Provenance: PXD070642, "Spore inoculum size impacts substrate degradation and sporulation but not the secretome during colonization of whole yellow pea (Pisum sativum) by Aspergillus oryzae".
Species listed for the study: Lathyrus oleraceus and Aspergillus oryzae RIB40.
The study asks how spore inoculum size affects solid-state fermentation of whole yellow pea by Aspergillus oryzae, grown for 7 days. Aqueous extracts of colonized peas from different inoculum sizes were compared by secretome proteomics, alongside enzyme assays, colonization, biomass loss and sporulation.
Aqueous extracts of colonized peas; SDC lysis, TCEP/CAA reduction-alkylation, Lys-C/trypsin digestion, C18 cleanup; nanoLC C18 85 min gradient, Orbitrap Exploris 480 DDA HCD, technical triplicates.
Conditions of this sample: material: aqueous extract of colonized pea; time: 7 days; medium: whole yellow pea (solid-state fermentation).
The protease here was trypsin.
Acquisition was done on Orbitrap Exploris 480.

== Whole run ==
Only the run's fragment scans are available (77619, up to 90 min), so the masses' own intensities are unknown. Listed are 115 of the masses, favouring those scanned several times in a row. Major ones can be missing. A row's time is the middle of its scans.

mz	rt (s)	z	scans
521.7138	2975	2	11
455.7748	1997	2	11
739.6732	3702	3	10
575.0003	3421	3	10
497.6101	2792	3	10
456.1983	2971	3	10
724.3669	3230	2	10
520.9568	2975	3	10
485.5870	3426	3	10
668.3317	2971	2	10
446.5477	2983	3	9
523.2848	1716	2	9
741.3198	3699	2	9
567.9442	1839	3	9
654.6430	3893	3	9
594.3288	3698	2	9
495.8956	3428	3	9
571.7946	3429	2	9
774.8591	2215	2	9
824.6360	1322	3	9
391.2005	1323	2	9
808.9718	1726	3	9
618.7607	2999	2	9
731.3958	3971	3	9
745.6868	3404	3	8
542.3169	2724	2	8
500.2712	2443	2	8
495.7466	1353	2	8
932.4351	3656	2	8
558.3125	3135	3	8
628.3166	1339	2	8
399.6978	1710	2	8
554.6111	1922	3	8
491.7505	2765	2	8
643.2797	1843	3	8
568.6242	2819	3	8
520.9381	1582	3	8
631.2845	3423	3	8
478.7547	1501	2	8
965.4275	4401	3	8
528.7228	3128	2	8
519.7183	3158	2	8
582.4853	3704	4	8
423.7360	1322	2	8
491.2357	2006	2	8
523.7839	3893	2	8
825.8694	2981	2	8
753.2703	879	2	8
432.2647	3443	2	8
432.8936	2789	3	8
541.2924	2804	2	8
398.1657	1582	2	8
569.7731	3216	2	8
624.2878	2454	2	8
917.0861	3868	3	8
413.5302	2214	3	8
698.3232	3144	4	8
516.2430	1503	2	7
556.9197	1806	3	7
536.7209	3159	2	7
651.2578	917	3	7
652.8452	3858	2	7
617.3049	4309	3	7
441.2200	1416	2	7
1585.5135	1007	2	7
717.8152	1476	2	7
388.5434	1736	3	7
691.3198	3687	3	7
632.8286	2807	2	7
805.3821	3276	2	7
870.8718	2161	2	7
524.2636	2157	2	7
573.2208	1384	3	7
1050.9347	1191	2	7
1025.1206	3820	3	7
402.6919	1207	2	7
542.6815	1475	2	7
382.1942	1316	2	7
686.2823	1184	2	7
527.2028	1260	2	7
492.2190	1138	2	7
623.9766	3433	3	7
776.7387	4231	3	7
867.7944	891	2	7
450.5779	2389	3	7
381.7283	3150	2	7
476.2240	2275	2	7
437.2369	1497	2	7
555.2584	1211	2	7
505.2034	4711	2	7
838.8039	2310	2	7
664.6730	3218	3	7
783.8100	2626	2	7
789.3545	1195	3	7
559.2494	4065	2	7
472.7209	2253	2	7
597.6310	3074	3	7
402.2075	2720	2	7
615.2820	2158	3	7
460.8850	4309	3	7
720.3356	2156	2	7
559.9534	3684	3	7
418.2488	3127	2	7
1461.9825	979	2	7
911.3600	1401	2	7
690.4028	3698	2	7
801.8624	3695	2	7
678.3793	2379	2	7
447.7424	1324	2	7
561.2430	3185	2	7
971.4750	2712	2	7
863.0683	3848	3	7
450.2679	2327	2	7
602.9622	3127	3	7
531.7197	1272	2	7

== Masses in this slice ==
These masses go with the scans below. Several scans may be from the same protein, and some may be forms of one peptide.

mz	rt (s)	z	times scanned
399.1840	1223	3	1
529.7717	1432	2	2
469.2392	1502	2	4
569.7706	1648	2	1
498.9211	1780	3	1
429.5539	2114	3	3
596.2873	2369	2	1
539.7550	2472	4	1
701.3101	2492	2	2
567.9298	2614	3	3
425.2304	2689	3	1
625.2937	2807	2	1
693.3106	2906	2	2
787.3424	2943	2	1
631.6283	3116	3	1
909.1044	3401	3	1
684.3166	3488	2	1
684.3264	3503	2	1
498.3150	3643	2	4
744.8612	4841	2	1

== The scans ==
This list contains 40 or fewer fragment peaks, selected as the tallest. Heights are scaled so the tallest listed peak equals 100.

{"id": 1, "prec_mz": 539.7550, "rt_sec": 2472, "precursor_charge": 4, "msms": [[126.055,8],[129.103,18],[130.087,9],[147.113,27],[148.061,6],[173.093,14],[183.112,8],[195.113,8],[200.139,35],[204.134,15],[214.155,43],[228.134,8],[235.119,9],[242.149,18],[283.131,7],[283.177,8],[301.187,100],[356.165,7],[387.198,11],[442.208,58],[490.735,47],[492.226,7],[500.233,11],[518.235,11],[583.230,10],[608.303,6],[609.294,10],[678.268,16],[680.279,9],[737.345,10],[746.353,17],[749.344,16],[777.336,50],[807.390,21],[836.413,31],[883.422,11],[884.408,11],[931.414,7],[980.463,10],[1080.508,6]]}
Assigned peaks: 387.198 [y3 +PDR], 1080.508 [y9], 609.294 [y10^2+ +H], 807.390 [y14^2+], 228.134 [b2 +NL], 680.279 [b7-17], 200.139 [a2]
Candidates:
  NLAEDPGEIHDLAEQHPDR (80%)
  something else (20%)

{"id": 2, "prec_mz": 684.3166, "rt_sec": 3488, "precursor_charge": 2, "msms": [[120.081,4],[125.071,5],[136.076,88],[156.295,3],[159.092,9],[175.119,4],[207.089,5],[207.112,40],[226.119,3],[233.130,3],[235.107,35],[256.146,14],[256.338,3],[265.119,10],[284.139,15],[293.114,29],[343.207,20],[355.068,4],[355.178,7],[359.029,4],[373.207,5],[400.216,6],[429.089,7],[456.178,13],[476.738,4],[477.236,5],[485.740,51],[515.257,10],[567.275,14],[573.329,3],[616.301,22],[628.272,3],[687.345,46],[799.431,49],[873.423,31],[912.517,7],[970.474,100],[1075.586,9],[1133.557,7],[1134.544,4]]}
Assigned peaks: 175.119 [y1 +R], 343.207 [y3 +AP], 515.257 [y5 +GD], 616.301 [y6 +T], 687.345 [y7 +A], 873.423 [y8 +W], 970.474 [y9 +P], 485.740 [y9^2+], 1133.557 [y10 +Y], 567.275 [y10^2+], 235.107 [b2 +SF], 476.738 [y9-18^2+], 477.236 [y9-17^2+], 207.112 [a2], 256.146 [int PW-28], 284.139 [int PW], 355.178 [int PWA], 628.272 [int PWATGD], 120.081 [immonium F], 136.076 [immonium Y], 159.092 [immonium W]
Candidates:
  SFYPWATGDAPR (90%)
Likely interfering peptide: YEYIPEADVIR (2+), giving 293.114 [b2], 456.178 [b3], 799.431 [y7], 912.517 [y8], 1075.586 [y9]

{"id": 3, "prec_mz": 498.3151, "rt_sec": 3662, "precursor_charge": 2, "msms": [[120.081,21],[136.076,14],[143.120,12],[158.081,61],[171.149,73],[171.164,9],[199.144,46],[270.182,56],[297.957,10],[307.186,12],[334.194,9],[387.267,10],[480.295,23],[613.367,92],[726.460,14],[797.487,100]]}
Assigned peaks: 387.267 [y3 +VLR], 613.367 [y5 +PE], 307.186 [y5^2+], 797.487 [y7 +AL], 199.144 [b2 +VV], 270.182 [b3 +A], 171.149 [a2]
Candidates:
  VVALPEVLR (99%)

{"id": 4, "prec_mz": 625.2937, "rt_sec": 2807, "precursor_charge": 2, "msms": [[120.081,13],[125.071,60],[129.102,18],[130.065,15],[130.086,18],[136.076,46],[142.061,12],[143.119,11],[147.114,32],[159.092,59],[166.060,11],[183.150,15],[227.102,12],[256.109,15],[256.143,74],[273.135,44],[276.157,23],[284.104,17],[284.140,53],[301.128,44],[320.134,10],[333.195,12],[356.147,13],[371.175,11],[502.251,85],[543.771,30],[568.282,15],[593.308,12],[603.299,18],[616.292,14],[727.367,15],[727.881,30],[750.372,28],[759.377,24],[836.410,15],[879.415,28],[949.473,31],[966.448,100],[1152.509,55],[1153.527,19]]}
Assigned peaks: 147.114 [y1 +K], 276.157 [y2 +E], 502.251 [y4 +PE], 603.299 [y5 +T], 750.372 [y6 +F], 879.415 [y7 +E], 966.448 [y8 +S], 1152.509 [y9 +W], 284.140 [b2 +PW], 371.175 [b3 +S], 129.102 [y1-18], 130.086 [y1-17], 256.143 [a2], 616.292 [precursor-18^2+], 227.102 [int PE], 356.147 [int PEE], 120.081 [immonium F], 159.092 [immonium W]
Candidates:
  PWSEFTPEEK (99%)

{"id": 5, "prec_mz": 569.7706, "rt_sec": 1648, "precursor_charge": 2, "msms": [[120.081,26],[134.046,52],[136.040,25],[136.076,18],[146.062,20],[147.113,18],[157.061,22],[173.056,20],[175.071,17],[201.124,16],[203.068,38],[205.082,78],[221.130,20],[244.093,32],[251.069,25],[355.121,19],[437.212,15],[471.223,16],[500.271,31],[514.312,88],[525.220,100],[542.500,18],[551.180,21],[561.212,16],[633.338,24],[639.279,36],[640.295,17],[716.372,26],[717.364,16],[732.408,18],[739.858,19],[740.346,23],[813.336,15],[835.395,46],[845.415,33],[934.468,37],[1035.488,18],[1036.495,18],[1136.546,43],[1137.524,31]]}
Assigned peaks: 134.046 [y1 +D], 205.082 [y2 +A], 500.271 [y5 +PVV], 203.068 [b2 +SD], 639.279 [b6], 835.395 [b8 +PV], 934.468 [b9 +V], 175.071 [a2]
Candidates:
  SDVEAHPVVAD (99%)

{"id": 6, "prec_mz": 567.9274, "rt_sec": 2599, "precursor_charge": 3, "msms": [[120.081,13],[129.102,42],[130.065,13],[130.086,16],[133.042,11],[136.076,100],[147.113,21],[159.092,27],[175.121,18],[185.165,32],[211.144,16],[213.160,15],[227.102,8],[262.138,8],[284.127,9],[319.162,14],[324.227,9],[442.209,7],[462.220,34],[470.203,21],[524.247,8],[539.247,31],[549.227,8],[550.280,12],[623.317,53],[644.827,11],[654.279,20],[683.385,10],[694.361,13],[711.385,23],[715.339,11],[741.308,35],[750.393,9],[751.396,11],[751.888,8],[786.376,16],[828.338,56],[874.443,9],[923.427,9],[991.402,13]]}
Assigned peaks: 147.113 [y1 +K], 262.138 [y2 +D], 319.162 [y3 +G], 539.247 [y5 +GY], 654.279 [y6 +D], 741.308 [y7 +S], 828.338 [y8 +S], 991.402 [y9 +Y], 711.385 [b6], 874.443 [b7 +Y], 129.102 [y1-18], 130.086 [y1-17], 694.361 [b6-17], 683.385 [a6], 211.144 [int LP], 227.102 [int PE], 284.127 [int PEG], 470.203 [int PEGW], 136.076 [immonium Y], 159.092 [immonium W]
Candidates:
  KLPEGWYSSDGYGDK (99%)

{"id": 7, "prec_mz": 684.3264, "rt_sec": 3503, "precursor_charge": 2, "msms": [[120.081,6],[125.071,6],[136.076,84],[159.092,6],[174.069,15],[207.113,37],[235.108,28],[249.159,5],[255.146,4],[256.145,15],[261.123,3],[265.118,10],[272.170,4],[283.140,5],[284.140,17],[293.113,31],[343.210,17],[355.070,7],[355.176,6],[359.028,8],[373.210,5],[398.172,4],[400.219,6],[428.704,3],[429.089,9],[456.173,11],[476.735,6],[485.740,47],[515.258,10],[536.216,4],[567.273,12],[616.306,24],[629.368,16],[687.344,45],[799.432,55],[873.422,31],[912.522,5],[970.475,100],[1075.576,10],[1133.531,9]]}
The same precursor as scan 2 and at about the same time. The peaks in common include scan 2's y3, y5, y6, y7, y8, y9, y9^2+ and y10^2+.
Assigned peaks: 272.170 [y2 +PR], 343.210 [y3 +A], 515.258 [y5 +GD], 616.306 [y6 +T], 687.344 [y7 +A], 873.422 [y8 +W], 970.475 [y9 +P], 485.740 [y9^2+], 1133.531 [y10 +Y], 567.273 [y10^2+], 235.108 [b2 +SF], 398.172 [b3 +Y], 255.146 [y2-17], 428.704 [y8-17^2+], 476.735 [y9-18^2+], 207.113 [a2], 256.145 [int PW-28], 261.123 [int YP], 284.140 [int PW], 355.176 [int PWA], 120.081 [immonium F], 136.076 [immonium Y], 159.092 [immonium W]
Candidates:
  SFYPWATGDAPR (90%)

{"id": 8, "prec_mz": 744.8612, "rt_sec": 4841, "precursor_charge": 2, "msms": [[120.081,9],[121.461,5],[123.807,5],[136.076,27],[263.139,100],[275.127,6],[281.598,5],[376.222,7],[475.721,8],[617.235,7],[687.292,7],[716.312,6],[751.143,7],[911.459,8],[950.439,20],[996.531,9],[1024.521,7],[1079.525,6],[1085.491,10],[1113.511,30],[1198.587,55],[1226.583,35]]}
Assigned peaks: 263.139 [y2 +PF], 376.222 [y3 +L], 950.439 [b8], 475.721 [b8^2+], 1113.511 [b9 +Y], 1226.583 [b10 +L], 1198.587 [a10], 120.081 [immonium F], 136.076 [immonium Y]
Candidates:
  SDERPFFAYLPF (75%)
  something else (25%)

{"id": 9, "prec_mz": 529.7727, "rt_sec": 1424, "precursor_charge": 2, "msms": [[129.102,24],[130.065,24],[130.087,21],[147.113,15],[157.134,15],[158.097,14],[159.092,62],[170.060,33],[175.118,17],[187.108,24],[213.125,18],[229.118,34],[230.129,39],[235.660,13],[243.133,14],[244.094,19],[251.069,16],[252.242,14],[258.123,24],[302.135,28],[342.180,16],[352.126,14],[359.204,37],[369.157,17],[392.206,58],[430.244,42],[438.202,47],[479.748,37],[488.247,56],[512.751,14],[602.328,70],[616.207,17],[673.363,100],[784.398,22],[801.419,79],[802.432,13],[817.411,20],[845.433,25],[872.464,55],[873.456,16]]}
Assigned peaks: 175.118 [y1 +R], 359.204 [y3 +PS], 430.244 [y4 +A], 602.328 [y6 +AT], 673.363 [y7 +A], 801.419 [y8 +Q], 872.464 [y9 +A], 258.123 [b2 +WA], 342.180 [y3-17], 784.398 [y8-17], 392.206 [y8-18^2+], 369.157 [b3-17], 230.129 [a2], 159.092 [immonium W]
Candidates:
  WAQAATAPSR (99%)

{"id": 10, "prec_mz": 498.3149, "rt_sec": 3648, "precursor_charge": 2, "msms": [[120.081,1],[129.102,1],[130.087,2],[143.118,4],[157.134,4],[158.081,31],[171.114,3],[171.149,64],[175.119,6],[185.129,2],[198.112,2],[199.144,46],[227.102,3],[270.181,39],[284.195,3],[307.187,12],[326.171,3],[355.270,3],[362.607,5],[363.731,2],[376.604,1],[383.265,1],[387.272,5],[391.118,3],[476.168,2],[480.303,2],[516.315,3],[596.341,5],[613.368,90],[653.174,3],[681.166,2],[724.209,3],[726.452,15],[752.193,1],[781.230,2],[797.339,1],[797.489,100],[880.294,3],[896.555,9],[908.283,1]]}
The same precursor as scan 3 and at about the same time. Recurring here: scan 3's b2, b3, y3, y5, y5^2+ and y7.
Assigned peaks: 175.119 [y1 +R], 387.272 [y3 +VL], 516.315 [y4 +E], 613.368 [y5 +P], 307.187 [y5^2+], 726.452 [y6 +L], 363.731 [y6^2+], 797.489 [y7 +A], 896.555 [y8 +V], 199.144 [b2 +VV], 270.181 [b3 +A], 383.265 [b4 +L], 596.341 [y5-17], 171.149 [a2], 355.270 [a4], 143.118 [int VA-28], 157.134 [int AL-28], 171.114 [int VA], 185.129 [int AL], 227.102 [int PE], 284.195 [int VAL], 326.171 [int PEV]
Candidates:
  VVALPEVLR (99%)

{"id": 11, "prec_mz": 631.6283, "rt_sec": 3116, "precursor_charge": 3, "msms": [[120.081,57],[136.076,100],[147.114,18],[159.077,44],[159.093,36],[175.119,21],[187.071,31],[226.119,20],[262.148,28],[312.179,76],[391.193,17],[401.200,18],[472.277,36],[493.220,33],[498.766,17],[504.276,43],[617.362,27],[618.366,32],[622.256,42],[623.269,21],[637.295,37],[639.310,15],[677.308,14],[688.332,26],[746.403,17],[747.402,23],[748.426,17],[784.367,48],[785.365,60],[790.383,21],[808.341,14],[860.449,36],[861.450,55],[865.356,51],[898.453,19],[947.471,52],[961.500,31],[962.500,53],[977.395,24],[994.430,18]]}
Assigned peaks: 175.119 [y1 +R], 493.220 [y4 +TC[+57.0215]G], 622.256 [y5 +E], 808.341 [y6 +W], 865.356 [y7 +G], 637.295 [b5], 784.367 [b6 +F], 120.081 [immonium F], 159.093 [immonium W], 785.365 [b6 iso1]
Candidates:
  IHEQEFIQGWETC[+57.0215]GR selected as M+3 (99%)

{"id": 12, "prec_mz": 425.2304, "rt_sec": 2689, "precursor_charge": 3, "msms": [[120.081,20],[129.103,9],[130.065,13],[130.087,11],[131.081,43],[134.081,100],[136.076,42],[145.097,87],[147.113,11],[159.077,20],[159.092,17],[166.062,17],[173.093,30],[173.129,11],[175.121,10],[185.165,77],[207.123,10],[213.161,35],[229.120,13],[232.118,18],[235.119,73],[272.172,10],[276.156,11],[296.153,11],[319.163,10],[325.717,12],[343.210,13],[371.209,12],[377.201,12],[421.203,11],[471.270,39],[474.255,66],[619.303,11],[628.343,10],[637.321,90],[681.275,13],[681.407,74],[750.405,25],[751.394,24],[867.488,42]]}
Assigned peaks: 175.121 [y1 +R], 272.172 [y2 +P], 343.210 [y3 +A], 471.270 [y4 +Q], 681.407 [y6 +PL], 867.488 [y7 +W], 173.093 [b2 +TA], 145.097 [a2], 421.203 [int PHW], 159.092 [immonium W]
Candidates:
  TAPHWPLQAPR (99%)

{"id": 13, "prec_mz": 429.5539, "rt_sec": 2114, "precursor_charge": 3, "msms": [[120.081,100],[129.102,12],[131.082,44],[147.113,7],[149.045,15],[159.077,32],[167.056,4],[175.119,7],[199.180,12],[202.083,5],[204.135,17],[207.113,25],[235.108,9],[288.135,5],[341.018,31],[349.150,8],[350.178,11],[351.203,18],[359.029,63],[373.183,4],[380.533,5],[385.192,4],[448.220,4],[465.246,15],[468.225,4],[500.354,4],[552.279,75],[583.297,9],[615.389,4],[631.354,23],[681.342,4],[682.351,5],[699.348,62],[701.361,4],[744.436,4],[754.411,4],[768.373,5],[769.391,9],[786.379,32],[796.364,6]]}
Assigned peaks: 175.119 [y1 +R], 583.297 [y5], 682.351 [y6 +V], 769.391 [y7 +S], 380.533 [y11^3+], 120.081 [immonium F]
Candidates:
  FPSSVSVGDHVR (90%)
Likely interfering peptide: ASFSNFGK (2+), giving 147.113 [y1], 159.077 [b2], 204.135 [y2], 351.203 [y3], 465.246 [y4], 552.279 [y5], 699.348 [y6], 786.379 [y7]

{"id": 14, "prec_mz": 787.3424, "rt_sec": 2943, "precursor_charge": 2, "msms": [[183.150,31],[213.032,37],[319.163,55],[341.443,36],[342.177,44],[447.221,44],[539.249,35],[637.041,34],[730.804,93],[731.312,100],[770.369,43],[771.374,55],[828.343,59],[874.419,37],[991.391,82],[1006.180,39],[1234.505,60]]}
Relative to scan 6, the neutral mass is about 128.09 Da lighter. Shared peaks include scan 6's y3, y5 and y8.
Assigned peaks: 319.163 [y3 +GDK], 539.249 [y5 +GY], 828.343 [y8 +SSD], 1234.505 [y11 +GWY], 730.804 [y13^2+ +PE], 183.150 [a2], 731.312 [y13^2+ iso1]
Candidates:
  LPEGWYSSDGYGDK (90%)

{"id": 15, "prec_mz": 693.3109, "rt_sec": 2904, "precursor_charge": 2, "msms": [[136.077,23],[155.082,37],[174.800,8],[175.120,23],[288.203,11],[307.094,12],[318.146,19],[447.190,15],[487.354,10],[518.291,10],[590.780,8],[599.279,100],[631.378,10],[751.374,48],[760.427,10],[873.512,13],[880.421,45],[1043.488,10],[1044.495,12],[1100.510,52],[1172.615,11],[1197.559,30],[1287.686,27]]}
Assigned peaks: 175.120 [y1 +R], 751.374 [y6], 880.421 [y7 +E], 1043.488 [y8 +Y], 1100.510 [y9 +G], 1197.559 [y10 +P], 599.279 [y10^2+], 590.780 [y10-17^2+], 155.082 [int PG], 318.146 [int PGY], 447.190 [int PGYE], 136.077 [immonium Y], 1044.495 [y8 iso1]
Candidates:
  GMPGYEGYLNER (99%)

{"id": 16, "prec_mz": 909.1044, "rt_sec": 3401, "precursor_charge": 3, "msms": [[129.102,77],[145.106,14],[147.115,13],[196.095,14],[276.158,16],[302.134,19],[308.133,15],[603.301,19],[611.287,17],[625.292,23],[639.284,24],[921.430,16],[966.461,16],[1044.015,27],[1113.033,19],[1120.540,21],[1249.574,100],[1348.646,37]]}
Compared with scan 4, this peptide measures about 1475.72 Da heavier. The peaks in common include that scan's y1, y2, y5 and y8.
Assigned peaks: 147.115 [y1 +K], 276.158 [y2 +E], 603.301 [y5 +TPE], 966.461 [y8 +SEF], 1044.015 [y18^2+], 302.134 [b3 +SDV], 639.284 [b6 +EAH], 1120.540 [b11], 1249.574 [b12 +E], 625.292 [b12^2+], 1348.646 [b13 +V], 129.102 [y1-18]
Candidates:
  SDVEAHPVVADEVKPWSEFTPEEK (90%)

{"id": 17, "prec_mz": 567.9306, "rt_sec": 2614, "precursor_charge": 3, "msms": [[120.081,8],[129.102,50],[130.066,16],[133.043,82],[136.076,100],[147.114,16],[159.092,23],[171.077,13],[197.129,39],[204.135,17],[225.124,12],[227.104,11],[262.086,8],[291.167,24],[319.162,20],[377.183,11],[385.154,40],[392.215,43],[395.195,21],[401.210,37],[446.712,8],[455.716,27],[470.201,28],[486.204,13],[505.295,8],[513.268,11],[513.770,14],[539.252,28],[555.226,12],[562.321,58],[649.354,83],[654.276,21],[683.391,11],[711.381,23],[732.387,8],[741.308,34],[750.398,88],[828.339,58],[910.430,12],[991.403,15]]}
The same precursor as scan 6 and at about the same time. The peaks in common include that scan's b6, y1, y3, y5, y6, y7, y8 and y9.
Assigned peaks: 147.114 [y1 +K], 319.162 [y3 +GD], 539.252 [y5 +GY], 654.276 [y6 +D], 741.308 [y7 +S], 828.339 [y8 +S], 991.403 [y9 +Y], 711.381 [b6], 129.102 [y1-18], 683.391 [a6], 136.076 [immonium Y], 159.092 [immonium W]
Candidates:
  KLPEGWYSSDGYGDK (99%)

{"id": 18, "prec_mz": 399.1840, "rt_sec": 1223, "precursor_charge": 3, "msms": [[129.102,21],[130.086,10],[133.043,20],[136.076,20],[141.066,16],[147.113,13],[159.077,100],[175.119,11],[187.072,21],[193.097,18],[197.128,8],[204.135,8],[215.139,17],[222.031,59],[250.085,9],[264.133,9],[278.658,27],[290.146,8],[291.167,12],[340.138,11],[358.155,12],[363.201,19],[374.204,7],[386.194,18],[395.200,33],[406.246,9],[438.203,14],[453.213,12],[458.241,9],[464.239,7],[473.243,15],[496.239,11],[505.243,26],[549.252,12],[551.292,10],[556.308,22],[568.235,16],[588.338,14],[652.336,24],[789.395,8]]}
Assigned peaks: 147.113 [y1 +K], 204.135 [y2 +G], 291.167 [y3 +S], 438.203 [y4 +M[+15.9949]], 551.292 [y5 +L], 652.336 [y6 +T], 789.395 [y7 +H], 395.200 [y7^2+], 505.243 [y9^2+ +GY], 187.072 [b2 +DA], 129.102 [y1-18], 130.086 [y1-17], 374.204 [y4-64], 588.338 [y6-64], 363.201 [y7-64^2+], 386.194 [y7-18^2+], 473.243 [y9-64^2+], 496.239 [y9-18^2+], 159.077 [a2], 197.128 [int TL-18], 215.139 [int TL], 358.155 [int GYH], 136.076 [immonium Y]
Candidates:
  DAGYHTLM[+15.9949]SGK (99%)

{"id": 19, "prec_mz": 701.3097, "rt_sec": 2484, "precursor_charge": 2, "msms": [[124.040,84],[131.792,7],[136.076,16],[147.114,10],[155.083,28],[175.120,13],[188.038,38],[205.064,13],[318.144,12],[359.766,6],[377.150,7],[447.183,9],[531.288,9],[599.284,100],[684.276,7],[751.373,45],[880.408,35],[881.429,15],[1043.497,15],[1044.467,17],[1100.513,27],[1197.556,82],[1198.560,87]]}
Relative to scan 15, this peptide measures about 16.00 Da heavier. Shared peaks include scan 15's y1, y6, y7, y8, y9, y10 and y10^2+.
Assigned peaks: 175.120 [y1 +R], 531.288 [y4 +LNE], 751.373 [y6 +GY], 880.408 [y7 +E], 1043.497 [y8 +Y], 1100.513 [y9 +G], 1197.556 [y10 +P], 599.284 [y10^2+], 205.064 [b2 +GM[+15.9949]], 155.083 [int PG], 318.144 [int PGY], 136.076 [immonium Y], 1198.560 [y10 iso1]
Candidates:
  GM[+15.9949]PGYEGYLNER (99%)

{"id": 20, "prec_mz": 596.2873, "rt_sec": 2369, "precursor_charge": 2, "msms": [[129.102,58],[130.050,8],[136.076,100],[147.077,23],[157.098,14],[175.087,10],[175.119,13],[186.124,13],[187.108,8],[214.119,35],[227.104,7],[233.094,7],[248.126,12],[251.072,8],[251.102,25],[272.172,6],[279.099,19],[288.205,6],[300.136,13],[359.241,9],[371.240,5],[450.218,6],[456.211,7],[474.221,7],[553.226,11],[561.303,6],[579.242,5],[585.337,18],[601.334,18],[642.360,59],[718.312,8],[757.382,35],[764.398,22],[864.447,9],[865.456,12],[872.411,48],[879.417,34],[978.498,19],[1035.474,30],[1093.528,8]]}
Assigned peaks: 175.119 [y1 +R], 288.205 [y2 +L], 359.241 [y3 +A], 585.337 [y5 +PE], 642.360 [y6 +G], 757.382 [y7 +D], 872.411 [y8 +D], 1035.474 [y9 +Y], 157.098 [b2 +GV], 129.102 [a2], 227.104 [int PE], 251.102 [int YD-28], 279.099 [int YD], 136.076 [immonium Y]
Candidates:
  GVYDDGPEALR (99%)
Likely interfering peptide: VNVDYTEVPR (2+), giving 214.119 [b2], 272.172 [y2], 371.240 [y3], 601.334 [y5], 764.398 [y6], 879.417 [y7]

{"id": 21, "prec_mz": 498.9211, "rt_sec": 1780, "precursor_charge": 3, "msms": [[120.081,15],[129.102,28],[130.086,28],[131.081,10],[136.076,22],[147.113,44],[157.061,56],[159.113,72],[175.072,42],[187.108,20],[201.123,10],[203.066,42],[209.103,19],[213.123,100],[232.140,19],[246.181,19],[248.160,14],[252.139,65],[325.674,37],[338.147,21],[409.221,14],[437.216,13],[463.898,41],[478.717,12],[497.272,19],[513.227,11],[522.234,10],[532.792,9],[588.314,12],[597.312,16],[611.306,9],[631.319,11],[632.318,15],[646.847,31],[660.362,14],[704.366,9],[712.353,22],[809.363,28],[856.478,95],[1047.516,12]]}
Assigned peaks: 147.113 [y1 +K], 246.181 [y2 +V], 660.362 [y6], 856.478 [y8 +PV], 497.272 [y9^2+ +H], 532.792 [y10^2+ +A], 597.312 [y11^2+ +E], 646.847 [y12^2+ +V], 704.366 [y13^2+ +D], 203.066 [b2 +SD], 129.102 [y1-18], 130.086 [y1-17], 175.072 [a2], 338.147 [int EAH], 437.216 [int VEAH], 611.306 [int PVVADE]
Candidates:
  SDVEAHPVVADEVK (99%)

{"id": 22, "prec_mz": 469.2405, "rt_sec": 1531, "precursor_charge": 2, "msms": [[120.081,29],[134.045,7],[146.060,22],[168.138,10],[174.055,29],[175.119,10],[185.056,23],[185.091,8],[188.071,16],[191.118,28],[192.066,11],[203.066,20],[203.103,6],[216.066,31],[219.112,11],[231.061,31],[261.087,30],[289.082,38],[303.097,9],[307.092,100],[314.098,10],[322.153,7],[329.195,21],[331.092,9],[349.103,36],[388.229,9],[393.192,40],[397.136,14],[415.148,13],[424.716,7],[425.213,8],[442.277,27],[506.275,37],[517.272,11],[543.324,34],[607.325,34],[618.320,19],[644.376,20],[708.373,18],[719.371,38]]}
Assigned peaks: 175.119 [y1 +R], 388.229 [y4 +GGV], 517.272 [y5 +E], 618.320 [y6 +T], 719.371 [y7 +T], 219.112 [b2 +AF], 424.716 [y8-18^2+], 425.213 [y8-17^2+], 191.118 [a2], 120.081 [immonium F]
Candidates:
  AFTTEGGVR (90%)
Likely interfering peptide: DDTTIAM[+15.9949]R (2+), giving 231.061 [b2], 322.153 [y2], 393.192 [y3], 506.275 [y4], 607.325 [y5], 708.373 [y6]

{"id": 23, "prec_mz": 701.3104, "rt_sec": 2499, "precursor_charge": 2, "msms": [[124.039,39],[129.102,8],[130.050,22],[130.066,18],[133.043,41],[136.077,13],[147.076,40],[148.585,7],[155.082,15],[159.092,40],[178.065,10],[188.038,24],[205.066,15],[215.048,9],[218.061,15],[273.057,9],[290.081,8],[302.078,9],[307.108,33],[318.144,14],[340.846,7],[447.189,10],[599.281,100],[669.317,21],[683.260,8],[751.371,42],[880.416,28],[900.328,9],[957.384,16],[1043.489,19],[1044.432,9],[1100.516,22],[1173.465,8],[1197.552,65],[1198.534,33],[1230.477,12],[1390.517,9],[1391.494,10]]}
The same precursor as scan 19 and at about the same time. Recurring here: that scan's b2, y6, y7, y8, y9, y10 and y10^2+.
Assigned peaks: 751.371 [y6], 880.416 [y7 +E], 1043.489 [y8 +Y], 1100.516 [y9 +G], 1197.552 [y10 +P], 599.281 [y10^2+], 205.066 [b2 +GM[+15.9949]], 318.144 [int PGY], 447.189 [int PGYE], 136.077 [immonium Y]
Candidates:
  GM[+15.9949]PGYEGYLNER (90%)

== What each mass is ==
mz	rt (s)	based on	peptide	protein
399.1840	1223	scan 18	DAGYHTLM[+15.9949]SGK	DNA, SC113 (Q2U618)
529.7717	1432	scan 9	WAQAATAPSR	DNA, SC113 (Q2U618)
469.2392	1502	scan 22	AFTTEGGVR	DNA, SC113 (Q2U618)
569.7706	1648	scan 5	SDVEAHPVVAD	DNA, SC113 (Q2U618)
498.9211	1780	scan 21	SDVEAHPVVADEVK	DNA, SC113 (Q2U618)
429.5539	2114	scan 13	FPSSVSVGDHVR	DNA, SC113 (Q2U618)
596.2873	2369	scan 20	GVYDDGPEALR	DNA, SC113 (Q2U618)
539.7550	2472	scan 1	NLAEDPGEIHDLAEQHPDR (uncertain)	DNA, SC113 (Q2U618), if the peptide is right
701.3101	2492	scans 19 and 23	GM[+15.9949]PGYEGYLNER	DNA, SC113 (Q2U618)
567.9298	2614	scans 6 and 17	KLPEGWYSSDGYGDK	DNA, SC113 (Q2U618)
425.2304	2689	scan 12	TAPHWPLQAPR	DNA, SC113 (Q2U618)
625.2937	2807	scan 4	PWSEFTPEEK	DNA, SC113 (Q2U618)
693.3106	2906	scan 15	GMPGYEGYLNER	DNA, SC113 (Q2U618)
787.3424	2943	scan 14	LPEGWYSSDGYGDK	DNA, SC113 (Q2U618)
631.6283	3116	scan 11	IHEQEFIQGWETC[+57.0215]GR selected as M+3	DNA, SC113 (Q2U618)
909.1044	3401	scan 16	SDVEAHPVVADEVKPWSEFTPEEK	DNA, SC113 (Q2U618)
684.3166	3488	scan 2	SFYPWATGDAPR	DNA, SC113 (Q2U618)
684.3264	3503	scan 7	SFYPWATGDAPR	DNA, SC113 (Q2U618)
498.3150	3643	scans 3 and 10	VVALPEVLR	DNA, SC113 (Q2U618)
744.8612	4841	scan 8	SDERPFFAYLPF (uncertain)	DNA, SC113 (Q2U618), if the peptide is right

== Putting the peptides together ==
- Scans 2, 3, 4, 5, 6, 7, 9, 10, 11, 12, 13, 14, 15, 16, 17, 18, 19, 20, 21, 22 and 23: 16 peptides of DNA, SC113 (AO090120000416, Q2U618). These scans cover residues 97-128, 191-205, 229-239, 247-257, 272-295, 385-394, 398-406, 413-424 and 467-493 of its 608 residues. Scans 1 and 8 may belong here too.